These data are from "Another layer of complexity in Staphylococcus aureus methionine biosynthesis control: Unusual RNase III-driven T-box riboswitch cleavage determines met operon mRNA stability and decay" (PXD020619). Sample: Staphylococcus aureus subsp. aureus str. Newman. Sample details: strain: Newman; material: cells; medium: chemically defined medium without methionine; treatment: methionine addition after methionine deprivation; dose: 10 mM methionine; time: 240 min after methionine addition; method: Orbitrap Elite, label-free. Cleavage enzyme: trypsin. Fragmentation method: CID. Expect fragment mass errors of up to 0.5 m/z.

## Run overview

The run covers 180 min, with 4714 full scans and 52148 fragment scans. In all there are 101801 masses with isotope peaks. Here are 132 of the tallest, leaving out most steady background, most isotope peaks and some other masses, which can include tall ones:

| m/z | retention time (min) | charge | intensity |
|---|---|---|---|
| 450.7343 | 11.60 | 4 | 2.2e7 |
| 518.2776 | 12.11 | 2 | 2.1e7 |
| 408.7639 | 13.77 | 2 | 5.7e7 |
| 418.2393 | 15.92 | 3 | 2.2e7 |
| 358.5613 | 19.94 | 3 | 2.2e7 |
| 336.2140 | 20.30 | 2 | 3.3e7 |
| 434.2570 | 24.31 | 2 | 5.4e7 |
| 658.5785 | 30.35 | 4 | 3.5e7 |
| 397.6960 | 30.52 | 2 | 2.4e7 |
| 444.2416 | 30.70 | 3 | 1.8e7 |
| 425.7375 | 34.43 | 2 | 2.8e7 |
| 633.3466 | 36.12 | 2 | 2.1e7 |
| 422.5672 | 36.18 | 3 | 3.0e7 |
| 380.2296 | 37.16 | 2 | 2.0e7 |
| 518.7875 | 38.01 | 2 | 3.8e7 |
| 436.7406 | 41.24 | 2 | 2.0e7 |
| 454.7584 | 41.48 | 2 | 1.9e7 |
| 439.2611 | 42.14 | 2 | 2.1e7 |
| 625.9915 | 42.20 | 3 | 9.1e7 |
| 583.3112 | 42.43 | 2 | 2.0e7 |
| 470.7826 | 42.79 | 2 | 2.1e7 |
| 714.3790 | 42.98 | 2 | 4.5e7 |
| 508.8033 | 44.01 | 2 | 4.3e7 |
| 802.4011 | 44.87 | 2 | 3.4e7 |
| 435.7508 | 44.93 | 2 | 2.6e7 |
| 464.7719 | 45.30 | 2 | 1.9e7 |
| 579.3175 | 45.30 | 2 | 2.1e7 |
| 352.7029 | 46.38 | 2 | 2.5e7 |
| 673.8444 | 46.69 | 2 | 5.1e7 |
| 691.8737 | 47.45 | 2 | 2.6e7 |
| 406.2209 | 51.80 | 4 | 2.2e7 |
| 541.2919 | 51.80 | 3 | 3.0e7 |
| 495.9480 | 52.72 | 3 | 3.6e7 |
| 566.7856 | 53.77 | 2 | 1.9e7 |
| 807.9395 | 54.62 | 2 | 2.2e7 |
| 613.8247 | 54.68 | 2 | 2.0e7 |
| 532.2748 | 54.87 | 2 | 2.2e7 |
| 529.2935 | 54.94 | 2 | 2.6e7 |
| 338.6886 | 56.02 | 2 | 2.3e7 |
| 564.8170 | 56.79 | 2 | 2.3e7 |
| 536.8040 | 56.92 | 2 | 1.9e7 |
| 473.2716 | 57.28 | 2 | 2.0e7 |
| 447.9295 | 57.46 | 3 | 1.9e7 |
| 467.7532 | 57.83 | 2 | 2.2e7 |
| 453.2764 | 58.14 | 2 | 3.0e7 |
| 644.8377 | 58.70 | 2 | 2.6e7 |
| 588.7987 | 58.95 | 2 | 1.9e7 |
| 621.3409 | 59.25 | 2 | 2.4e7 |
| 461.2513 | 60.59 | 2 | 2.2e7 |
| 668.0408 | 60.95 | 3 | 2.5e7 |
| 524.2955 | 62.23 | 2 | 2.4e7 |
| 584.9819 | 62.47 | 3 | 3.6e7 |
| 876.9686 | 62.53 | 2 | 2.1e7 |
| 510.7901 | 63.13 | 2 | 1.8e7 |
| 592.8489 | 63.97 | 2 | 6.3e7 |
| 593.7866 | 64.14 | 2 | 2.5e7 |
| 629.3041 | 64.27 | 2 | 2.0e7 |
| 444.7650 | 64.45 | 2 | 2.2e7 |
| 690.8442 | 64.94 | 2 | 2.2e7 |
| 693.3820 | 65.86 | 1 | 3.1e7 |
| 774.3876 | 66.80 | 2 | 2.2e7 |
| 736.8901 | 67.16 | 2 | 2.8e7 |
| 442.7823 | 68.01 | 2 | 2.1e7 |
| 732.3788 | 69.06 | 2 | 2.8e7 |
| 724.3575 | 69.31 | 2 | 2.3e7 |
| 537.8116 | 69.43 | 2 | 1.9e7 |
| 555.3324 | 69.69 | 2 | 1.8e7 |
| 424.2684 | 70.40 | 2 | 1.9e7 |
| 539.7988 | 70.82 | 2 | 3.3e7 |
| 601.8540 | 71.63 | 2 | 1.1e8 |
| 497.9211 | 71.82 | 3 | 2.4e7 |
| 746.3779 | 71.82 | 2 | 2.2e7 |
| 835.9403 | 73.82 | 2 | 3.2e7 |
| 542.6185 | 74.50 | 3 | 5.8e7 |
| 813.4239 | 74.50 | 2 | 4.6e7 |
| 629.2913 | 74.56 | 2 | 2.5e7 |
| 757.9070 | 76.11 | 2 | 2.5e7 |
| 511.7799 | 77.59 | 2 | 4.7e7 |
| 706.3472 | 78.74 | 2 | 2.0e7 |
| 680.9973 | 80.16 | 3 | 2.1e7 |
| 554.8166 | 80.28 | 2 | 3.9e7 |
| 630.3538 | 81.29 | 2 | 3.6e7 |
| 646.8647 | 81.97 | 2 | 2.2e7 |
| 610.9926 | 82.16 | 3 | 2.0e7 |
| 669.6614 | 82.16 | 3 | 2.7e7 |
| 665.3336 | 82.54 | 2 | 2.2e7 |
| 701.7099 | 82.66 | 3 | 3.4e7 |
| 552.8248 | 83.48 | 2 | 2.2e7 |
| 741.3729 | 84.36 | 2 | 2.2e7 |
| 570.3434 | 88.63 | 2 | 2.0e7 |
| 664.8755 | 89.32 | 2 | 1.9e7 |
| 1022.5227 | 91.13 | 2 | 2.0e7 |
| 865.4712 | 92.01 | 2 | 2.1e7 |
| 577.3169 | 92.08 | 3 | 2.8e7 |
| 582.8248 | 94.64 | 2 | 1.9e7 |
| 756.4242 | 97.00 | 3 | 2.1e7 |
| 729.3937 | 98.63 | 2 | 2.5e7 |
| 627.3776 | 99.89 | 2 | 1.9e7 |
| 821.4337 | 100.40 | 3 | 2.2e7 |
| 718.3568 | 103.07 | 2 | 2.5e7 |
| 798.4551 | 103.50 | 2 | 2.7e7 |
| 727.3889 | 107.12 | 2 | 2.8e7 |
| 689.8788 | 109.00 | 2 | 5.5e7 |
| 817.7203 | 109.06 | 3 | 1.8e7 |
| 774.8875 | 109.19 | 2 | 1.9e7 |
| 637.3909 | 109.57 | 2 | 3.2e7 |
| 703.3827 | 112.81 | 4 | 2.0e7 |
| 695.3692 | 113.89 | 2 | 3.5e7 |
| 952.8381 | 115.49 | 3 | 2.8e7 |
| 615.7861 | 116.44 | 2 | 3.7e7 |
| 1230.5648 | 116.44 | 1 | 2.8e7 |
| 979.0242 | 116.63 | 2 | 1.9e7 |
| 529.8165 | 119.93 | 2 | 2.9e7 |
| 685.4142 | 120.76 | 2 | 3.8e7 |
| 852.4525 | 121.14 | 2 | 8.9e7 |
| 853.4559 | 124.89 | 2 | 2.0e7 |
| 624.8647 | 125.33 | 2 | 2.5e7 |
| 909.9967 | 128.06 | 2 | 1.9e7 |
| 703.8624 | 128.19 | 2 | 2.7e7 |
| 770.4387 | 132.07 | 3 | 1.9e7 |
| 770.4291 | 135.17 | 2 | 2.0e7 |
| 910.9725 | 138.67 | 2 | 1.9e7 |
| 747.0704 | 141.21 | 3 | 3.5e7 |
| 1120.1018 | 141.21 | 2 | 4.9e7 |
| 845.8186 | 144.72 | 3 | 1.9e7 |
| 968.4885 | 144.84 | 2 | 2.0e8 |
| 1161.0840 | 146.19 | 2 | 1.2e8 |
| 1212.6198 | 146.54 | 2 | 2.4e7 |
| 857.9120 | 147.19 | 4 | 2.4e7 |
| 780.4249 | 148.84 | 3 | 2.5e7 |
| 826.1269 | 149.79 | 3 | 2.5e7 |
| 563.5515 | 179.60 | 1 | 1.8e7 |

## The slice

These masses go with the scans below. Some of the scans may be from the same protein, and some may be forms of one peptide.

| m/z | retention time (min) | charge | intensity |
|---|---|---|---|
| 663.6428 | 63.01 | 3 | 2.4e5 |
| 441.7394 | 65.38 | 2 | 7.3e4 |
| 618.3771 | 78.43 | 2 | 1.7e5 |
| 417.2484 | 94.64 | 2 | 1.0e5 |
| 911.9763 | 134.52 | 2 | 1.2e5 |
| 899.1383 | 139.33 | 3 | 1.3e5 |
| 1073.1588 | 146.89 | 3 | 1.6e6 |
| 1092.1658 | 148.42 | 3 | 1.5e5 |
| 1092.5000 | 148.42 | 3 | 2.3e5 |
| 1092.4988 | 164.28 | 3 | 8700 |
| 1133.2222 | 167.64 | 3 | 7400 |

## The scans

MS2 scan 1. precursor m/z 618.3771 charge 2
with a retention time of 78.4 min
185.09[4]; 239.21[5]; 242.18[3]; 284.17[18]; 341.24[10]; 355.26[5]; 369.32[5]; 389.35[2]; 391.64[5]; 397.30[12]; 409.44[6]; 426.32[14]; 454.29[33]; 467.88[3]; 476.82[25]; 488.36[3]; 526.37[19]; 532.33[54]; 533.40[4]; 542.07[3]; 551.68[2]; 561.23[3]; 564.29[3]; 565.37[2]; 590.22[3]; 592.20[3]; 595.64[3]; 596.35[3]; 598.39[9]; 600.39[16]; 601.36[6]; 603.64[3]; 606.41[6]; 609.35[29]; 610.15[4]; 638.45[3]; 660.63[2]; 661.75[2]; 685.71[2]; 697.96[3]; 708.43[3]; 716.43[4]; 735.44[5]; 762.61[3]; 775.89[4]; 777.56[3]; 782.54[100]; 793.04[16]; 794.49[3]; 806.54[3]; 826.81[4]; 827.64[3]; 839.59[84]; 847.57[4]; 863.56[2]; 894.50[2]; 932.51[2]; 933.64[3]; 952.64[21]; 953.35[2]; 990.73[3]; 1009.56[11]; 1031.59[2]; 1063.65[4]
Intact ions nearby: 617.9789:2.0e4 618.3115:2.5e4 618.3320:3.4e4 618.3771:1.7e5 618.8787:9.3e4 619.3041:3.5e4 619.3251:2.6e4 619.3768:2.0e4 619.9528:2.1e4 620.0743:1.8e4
Fragment assignments: 598.39: y6, 782.54: y8, 839.59: y9, 952.64: y10, 476.82: y10(2+), 526.37: y11(2+), 185.09: b2, 284.17: b3, 397.30: b4, 454.29: b5, 638.45: b7, 735.44: b8, 806.54: b9, 990.73: b11, 341.24: y3-H2O, 369.32: a4, 426.32: a5, 609.35: prec-H2O(2+)
Candidates, best first:
1) ALVLGPSPAALAR | very strong, 99%
Protein: Replication restart protein PriA (priA, A0A0H3K881)

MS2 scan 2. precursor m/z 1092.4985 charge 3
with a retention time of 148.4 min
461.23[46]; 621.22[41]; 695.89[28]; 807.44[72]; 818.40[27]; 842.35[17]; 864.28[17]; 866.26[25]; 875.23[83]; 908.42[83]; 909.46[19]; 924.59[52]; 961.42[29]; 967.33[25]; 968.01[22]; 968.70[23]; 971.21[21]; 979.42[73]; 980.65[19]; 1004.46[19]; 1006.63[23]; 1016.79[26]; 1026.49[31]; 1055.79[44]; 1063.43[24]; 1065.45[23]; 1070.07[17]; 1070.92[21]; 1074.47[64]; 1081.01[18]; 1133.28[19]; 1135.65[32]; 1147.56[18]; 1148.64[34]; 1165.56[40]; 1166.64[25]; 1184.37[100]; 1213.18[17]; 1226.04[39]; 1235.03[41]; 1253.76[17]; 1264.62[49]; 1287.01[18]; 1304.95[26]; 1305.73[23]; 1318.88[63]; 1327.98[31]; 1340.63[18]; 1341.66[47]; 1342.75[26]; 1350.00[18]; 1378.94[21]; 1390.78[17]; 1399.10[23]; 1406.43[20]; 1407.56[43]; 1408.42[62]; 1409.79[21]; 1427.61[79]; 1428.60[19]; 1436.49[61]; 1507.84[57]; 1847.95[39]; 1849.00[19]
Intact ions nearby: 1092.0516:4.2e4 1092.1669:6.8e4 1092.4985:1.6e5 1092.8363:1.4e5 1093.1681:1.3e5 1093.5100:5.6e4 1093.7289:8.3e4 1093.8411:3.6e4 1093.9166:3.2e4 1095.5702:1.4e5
Fragment assignments: 461.23: y4, 621.22: y5, 807.44: y6, 908.42: y7, 979.42: y8, 1165.56: y9, 1427.61: y11, 1070.92: y18(2+), 1213.18: y20(2+), 1055.79: b19(2+), 1184.37: b21(2+), 1235.03: b22(2+), 1327.98: b23(2+), 1408.42: b24(2+), 961.42: y8-H2O, 1147.56: y9-H2O, 1399.10: b24-H2O(2+), 909.46: y7 iso1, 1166.64: y9 iso1, 1428.60: y11 iso1
Candidates, best first:
1) VTDADFDSK(+58.01)VESGVQLVDFWATWC(+57.02)GPC(+57.02)K | very weak, 35%
Protein: Thioredoxin (trxA, P0A0K6), if the peptide is right

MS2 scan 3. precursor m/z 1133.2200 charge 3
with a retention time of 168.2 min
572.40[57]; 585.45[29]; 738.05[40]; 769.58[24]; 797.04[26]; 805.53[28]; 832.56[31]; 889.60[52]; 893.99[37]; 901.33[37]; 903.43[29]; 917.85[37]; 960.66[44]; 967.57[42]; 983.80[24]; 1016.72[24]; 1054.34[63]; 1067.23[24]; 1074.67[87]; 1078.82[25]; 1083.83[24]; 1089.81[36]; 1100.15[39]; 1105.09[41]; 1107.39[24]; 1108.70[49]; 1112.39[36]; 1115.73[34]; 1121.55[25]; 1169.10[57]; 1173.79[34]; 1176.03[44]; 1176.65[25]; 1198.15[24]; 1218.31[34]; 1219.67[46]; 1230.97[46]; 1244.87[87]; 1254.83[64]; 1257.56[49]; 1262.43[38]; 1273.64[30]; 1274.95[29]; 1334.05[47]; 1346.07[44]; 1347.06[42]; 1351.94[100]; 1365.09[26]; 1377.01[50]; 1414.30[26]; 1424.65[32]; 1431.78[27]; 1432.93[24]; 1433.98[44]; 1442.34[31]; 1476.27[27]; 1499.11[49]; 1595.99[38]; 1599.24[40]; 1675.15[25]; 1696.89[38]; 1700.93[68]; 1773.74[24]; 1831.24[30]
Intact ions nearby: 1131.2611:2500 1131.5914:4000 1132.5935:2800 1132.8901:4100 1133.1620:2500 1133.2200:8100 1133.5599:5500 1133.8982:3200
Fragment assignments: no ion series assigned
Candidates, best first: not identified

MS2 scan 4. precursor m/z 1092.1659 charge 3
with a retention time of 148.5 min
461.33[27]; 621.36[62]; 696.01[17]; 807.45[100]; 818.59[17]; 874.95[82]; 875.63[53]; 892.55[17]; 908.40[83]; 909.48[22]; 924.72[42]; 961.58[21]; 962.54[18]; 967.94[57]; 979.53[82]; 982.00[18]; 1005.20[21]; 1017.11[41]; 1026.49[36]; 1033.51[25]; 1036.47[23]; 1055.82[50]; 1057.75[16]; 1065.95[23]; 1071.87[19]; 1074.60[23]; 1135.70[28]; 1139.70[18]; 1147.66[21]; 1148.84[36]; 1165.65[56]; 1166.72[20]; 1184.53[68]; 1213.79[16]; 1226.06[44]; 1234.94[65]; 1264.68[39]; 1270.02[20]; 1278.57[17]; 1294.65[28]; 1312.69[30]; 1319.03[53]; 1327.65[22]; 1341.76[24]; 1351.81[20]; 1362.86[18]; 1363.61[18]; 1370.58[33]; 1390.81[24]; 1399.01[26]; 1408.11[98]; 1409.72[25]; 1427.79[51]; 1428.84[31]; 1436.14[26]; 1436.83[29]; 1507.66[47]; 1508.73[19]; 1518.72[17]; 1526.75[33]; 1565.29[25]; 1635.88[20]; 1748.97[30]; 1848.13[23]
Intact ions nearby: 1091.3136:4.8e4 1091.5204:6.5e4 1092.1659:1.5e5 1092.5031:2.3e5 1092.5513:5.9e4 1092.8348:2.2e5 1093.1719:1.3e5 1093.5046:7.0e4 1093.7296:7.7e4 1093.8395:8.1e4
Fragment assignments: 461.33: y4, 621.36: y5, 807.45: y6, 908.40: y7, 979.53: y8, 1165.65: y9, 1312.69: y10, 1427.79: y11, 1526.75: y12, 1036.47: b9, 1135.70: b10, 1264.68: b11, 1351.81: b12, 1507.66: b14, 1635.88: b15, 818.59: b15(2+), 1748.97: b16, 874.95: b16(2+), 1848.13: b17, 924.72: b17(2+), 982.00: b18(2+), 1055.82: b19(2+), 1148.84: b20(2+), 1184.53: b21(2+), 1234.94: b22(2+), 1327.65: b23(2+), 1408.11: b24(2+), 961.58: y8-H2O, 1147.66: y9-H2O, 1294.65: y10-H2O, 1409.72: y11-H2O, 1390.81: b13-H2O, 1139.70: b20-H2O(2+), 909.48: y7 iso1, 1166.72: y9 iso1, 1428.84: y11 iso1
Candidates, best first:
1) VTDADFDSK(+57.02)VESGVQLVDFWATWC(+57.02)GPC(+57.02)K | very weak, 30%
2) VTD(+57.02)ADFDSKVESGVQLVDFWATWC(+57.02)GPC(+57.02)K | very weak, 10%
3) VTDAD(+57.02)FDSKVESGVQLVDFWATWC(+57.02)GPC(+57.02)K | very weak, 10%
4) VTDADFD(+57.02)SKVESGVQLVDFWATWC(+57.02)GPC(+57.02)K | very weak, 10%
These differ only in where the modification sits.
Protein: Thioredoxin (trxA, P0A0K6), if the peptide is right

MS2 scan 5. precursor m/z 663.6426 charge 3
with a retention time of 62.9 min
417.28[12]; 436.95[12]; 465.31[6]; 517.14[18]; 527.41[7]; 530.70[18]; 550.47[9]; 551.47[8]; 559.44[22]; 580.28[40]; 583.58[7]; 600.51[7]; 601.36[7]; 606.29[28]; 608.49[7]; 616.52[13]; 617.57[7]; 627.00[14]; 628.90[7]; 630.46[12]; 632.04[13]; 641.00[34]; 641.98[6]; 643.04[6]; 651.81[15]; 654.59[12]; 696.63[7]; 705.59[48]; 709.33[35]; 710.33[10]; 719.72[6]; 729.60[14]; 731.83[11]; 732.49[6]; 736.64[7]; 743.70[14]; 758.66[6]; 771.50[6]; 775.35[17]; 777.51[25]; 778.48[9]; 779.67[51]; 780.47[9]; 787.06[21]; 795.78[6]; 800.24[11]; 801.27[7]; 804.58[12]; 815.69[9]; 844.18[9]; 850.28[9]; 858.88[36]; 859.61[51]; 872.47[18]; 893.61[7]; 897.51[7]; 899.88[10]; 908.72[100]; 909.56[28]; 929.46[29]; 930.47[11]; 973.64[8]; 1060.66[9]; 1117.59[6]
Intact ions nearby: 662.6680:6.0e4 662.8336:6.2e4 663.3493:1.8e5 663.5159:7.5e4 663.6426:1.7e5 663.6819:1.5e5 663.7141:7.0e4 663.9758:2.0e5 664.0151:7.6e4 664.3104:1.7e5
Fragment assignments: no ion series assigned
Candidates, best first: unassigned

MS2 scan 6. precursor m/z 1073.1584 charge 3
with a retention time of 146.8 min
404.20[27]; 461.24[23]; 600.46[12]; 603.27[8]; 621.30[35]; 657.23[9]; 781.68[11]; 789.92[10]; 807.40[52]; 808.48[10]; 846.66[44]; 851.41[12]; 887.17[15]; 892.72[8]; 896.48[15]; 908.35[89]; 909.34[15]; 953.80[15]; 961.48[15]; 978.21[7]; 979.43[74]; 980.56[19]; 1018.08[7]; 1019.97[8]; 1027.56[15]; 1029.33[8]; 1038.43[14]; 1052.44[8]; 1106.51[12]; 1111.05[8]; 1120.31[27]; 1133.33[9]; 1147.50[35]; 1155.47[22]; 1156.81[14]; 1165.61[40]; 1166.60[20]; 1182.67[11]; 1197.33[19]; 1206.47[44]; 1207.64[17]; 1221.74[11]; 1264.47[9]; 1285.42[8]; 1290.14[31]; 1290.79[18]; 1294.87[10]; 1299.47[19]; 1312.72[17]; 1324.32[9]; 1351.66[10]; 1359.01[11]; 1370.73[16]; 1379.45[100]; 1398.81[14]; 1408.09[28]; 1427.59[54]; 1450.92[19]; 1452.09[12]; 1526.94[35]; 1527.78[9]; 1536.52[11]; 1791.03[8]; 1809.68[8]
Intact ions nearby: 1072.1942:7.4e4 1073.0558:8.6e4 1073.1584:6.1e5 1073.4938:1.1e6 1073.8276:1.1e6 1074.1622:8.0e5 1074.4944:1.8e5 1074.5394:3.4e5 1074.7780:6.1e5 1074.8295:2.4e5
Fragment assignments: 404.20: y3, 461.24: y4, 621.30: y5, 807.40: y6, 908.35: y7, 979.43: y8, 1165.61: y9, 1312.72: y10, 1427.59: y11, 1285.42: y22(2+), 1359.01: y23(2+), 851.41: b8, 1351.66: b13, 846.66: b16(2+), 1791.03: b17, 1155.47: b21(2+), 1206.47: b22(2+), 1299.47: b23(2+), 1379.45: b24(2+), 1536.52: b27(2+), 603.27: y5-H2O, 1147.50: y9-H2O, 887.17: b17-H2O(2+), 1018.08: b19-H2O(2+), 1197.33: b22-H2O(2+), 1290.14: b23-H2O(2+), 1398.81: b25-H2O(2+), 789.92: b15(2+) or y20(3+), 961.48: b9-H2O or y8-H2O, 1111.05: b20-H2O(2+) or y19-H2O(2+), 1120.31: y19(2+) or b20(2+), 808.48: y6 iso1, 909.34: y7 iso1, 980.56: y8 iso1, 1166.60: y9 iso1
Candidates, best first:
1) VTDADFDSKVESGVQLVDFWATWC(+57.02)GPC(+57.02)K | very strong, 99%
Protein: Thioredoxin (trxA, P0A0K6)

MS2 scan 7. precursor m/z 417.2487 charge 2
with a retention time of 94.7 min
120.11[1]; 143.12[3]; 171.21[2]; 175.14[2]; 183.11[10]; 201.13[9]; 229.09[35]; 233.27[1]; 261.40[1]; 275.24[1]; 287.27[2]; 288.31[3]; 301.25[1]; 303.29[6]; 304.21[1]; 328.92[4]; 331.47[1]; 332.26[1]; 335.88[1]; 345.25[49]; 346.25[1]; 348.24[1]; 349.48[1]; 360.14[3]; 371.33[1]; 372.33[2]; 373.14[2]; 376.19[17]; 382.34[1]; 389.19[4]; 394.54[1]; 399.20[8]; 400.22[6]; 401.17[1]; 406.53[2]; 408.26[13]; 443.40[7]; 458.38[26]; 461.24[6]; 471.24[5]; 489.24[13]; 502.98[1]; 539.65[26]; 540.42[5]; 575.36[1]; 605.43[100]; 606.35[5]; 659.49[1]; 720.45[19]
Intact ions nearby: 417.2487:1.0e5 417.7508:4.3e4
Fragment assignments: 288.31: y2, 345.25: y3, 458.38: y4, 605.43: y5, 303.29: y5(2+), 720.45: y6, 229.09: b2, 376.19: b3, 489.24: b4, 471.24: b4-H2O, 201.13: a2, 461.24: a4, 408.26: prec-H2O(2+), 606.35: y5 iso1
Candidates, best first:
1) IDFLGLR | very strong, 99%
Protein: DNA polymerase III subunit alpha (dnaE, P63979)

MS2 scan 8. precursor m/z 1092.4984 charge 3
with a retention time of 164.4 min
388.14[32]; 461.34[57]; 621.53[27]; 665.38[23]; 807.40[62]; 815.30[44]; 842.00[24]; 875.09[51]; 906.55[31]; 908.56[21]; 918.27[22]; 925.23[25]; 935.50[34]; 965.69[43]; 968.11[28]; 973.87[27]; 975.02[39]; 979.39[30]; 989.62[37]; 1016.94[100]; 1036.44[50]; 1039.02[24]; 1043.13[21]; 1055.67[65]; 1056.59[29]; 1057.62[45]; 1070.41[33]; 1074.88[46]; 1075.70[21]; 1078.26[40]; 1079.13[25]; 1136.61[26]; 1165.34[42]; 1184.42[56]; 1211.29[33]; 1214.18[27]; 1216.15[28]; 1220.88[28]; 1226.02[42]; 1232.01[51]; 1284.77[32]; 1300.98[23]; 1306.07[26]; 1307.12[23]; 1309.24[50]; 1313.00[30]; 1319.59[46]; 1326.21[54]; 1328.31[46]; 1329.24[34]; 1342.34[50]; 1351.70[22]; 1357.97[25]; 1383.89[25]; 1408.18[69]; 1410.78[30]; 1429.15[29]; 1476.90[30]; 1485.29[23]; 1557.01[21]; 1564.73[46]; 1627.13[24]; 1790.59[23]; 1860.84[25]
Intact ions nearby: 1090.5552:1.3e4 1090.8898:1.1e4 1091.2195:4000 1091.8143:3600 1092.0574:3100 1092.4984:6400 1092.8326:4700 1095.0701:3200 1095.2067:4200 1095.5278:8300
Fragment assignments: 461.34: y4, 807.40: y6, 908.56: y7, 979.39: y8, 1165.34: y9, 1070.41: y18(2+), 1136.61: b10, 1184.42: b21(2+), 1328.31: b23(2+), 1408.18: b24(2+), 1485.29: b26(2+), 925.23: b17(2+) or y15-H2O(2+), 973.87: b18-H2O(2+) or b18-NH3(2+)
Candidates, best first:
1) VTDADFDSK(+58.01)VESGVQLVDFWATWC(+57.02)GPC(+57.02)K | very weak, 35%
Protein: Thioredoxin (trxA, P0A0K6), if the peptide is right

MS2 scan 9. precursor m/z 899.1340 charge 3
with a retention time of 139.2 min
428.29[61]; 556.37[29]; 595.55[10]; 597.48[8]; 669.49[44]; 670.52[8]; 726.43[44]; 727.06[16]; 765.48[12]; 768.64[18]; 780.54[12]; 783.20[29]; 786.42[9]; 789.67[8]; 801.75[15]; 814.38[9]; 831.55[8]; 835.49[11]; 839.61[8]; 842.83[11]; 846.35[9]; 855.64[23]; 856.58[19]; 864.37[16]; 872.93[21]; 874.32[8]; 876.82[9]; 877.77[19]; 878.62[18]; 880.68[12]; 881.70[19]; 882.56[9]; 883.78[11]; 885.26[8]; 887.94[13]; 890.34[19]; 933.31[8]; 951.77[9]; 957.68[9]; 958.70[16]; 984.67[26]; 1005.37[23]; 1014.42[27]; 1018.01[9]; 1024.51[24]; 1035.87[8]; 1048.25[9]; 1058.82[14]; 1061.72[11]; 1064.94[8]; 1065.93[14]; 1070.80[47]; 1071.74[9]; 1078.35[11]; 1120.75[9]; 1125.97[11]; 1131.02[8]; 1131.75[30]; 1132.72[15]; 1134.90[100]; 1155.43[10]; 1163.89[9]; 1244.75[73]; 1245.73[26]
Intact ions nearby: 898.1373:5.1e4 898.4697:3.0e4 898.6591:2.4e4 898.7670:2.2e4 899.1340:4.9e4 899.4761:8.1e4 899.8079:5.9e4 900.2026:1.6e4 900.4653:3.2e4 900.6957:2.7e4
Fragment assignments: 428.29: y4, 556.37: y5, 669.49: y6, 768.64: y7, 855.64: y8, 984.67: y9, 726.43: y13(2+), 783.20: y14(2+), 839.61: y15(2+), 1244.75: b10, 1070.80: b18(2+), 1134.90: b19(2+), 670.52: y6 iso1, 1245.73: b10 iso1
Candidates, best first:
1) SVDYKFDYIIPEQLESVIQPGVR | strong, 90%
Protein: Replication restart protein PriA (priA, A0A0H3K881)

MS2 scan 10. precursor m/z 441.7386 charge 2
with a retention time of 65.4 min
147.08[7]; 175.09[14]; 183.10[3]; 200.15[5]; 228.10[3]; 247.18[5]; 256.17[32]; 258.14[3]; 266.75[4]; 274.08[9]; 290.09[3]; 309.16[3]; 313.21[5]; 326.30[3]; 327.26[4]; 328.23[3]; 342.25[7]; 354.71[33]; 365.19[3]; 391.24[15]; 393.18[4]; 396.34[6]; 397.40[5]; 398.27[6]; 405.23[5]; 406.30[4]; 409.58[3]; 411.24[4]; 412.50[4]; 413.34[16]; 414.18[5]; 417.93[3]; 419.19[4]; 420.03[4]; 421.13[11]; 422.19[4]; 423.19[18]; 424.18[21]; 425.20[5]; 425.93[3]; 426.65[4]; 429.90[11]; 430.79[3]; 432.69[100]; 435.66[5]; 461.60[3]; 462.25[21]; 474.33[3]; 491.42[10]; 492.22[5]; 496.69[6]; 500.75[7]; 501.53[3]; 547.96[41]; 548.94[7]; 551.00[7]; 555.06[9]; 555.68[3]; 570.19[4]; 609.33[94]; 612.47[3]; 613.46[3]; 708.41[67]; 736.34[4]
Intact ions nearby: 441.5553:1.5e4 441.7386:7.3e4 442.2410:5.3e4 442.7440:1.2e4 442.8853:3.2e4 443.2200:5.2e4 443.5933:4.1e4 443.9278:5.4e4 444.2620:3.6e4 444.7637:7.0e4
Fragment assignments: 391.24: y3, 462.25: y4, 609.33: y5, 708.41: y6, 354.71: y6(2+), 175.09: b2, 274.08: b3, 421.13: b4, 736.34: b7, 256.17: b3-H2O, 432.69: prec-H2O(2+), 422.19: b4 iso1
Candidates, best first:
1) SSVFAPFK | very strong, 99%
Protein: Replication restart protein PriA (priA, A0A0H3K881)

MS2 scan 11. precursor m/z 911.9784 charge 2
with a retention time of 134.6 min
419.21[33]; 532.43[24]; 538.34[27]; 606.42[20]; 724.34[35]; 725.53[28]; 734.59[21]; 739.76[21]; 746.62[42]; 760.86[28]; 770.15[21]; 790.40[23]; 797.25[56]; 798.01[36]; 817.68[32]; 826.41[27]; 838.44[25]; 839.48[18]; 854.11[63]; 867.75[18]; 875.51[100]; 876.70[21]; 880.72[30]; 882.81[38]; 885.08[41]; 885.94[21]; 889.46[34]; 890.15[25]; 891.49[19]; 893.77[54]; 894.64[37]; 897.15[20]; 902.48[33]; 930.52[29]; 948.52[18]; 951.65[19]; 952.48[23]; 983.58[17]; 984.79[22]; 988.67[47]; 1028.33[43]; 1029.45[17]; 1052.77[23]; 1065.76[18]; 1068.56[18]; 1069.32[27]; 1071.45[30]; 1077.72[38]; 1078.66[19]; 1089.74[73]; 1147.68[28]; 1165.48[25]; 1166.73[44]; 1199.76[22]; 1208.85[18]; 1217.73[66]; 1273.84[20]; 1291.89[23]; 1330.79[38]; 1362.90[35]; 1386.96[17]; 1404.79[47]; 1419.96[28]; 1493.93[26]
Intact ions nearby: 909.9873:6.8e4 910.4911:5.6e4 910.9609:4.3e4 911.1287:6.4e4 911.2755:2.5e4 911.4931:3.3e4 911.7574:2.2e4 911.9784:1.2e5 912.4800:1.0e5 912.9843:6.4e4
Fragment assignments: 419.21: y4, 532.43: y5, 746.62: y7, 875.51: y8, 988.67: y9, 1089.74: y10, 1217.73: y11, 1330.79: y12, 1493.93: y13, 797.25: y14(2+), 606.42: b5, 734.59: b6, 948.52: b8, 1077.72: b9, 1404.79: b12, 1199.76: y11-H2O, 930.52: b8-H2O, 876.70: y8 iso1, 1078.66: b9 iso1
Candidates, best first:
1) TEVYLQTIEDVLSQGK | very strong, 99%
Protein: Replication restart protein PriA (priA, A0A0H3K881)

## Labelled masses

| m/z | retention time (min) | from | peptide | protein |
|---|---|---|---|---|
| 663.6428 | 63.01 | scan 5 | unknown | - |
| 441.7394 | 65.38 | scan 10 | SSVFAPFK | priA |
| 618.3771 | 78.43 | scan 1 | ALVLGPSPAALAR | priA |
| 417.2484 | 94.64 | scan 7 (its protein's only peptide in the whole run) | IDFLGLR | dnaE (rests on one peptide) |
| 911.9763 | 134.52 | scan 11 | TEVYLQTIEDVLSQGK | priA |
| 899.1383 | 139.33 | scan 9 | SVDYKFDYIIPEQLESVIQPGVR | priA |
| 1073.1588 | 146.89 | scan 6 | VTDADFDSKVESGVQLVDFWATWC(+57.02)GPC(+57.02)K | trxA |
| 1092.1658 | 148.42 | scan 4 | VTDADFDSK(+57.02)VESGVQLVDFWATWC(+57.02)GPC(+57.02)K (only a guess) | trxA, if the peptide is right |
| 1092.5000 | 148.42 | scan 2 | VTDADFDSK(+58.01)VESGVQLVDFWATWC(+57.02)GPC(+57.02)K (only a guess) | trxA, if the peptide is right |
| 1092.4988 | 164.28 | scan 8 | VTDADFDSK(+58.01)VESGVQLVDFWATWC(+57.02)GPC(+57.02)K (only a guess) | trxA, if the peptide is right |
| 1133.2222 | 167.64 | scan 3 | unknown | - |

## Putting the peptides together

- Scans 1, 9, 10 and 11: 4 peptides of Replication restart protein PriA (priA, A0A0H3K881). These scans cover residues 13-35, 299-314, 373-380 and 739-751 of its 802 residues.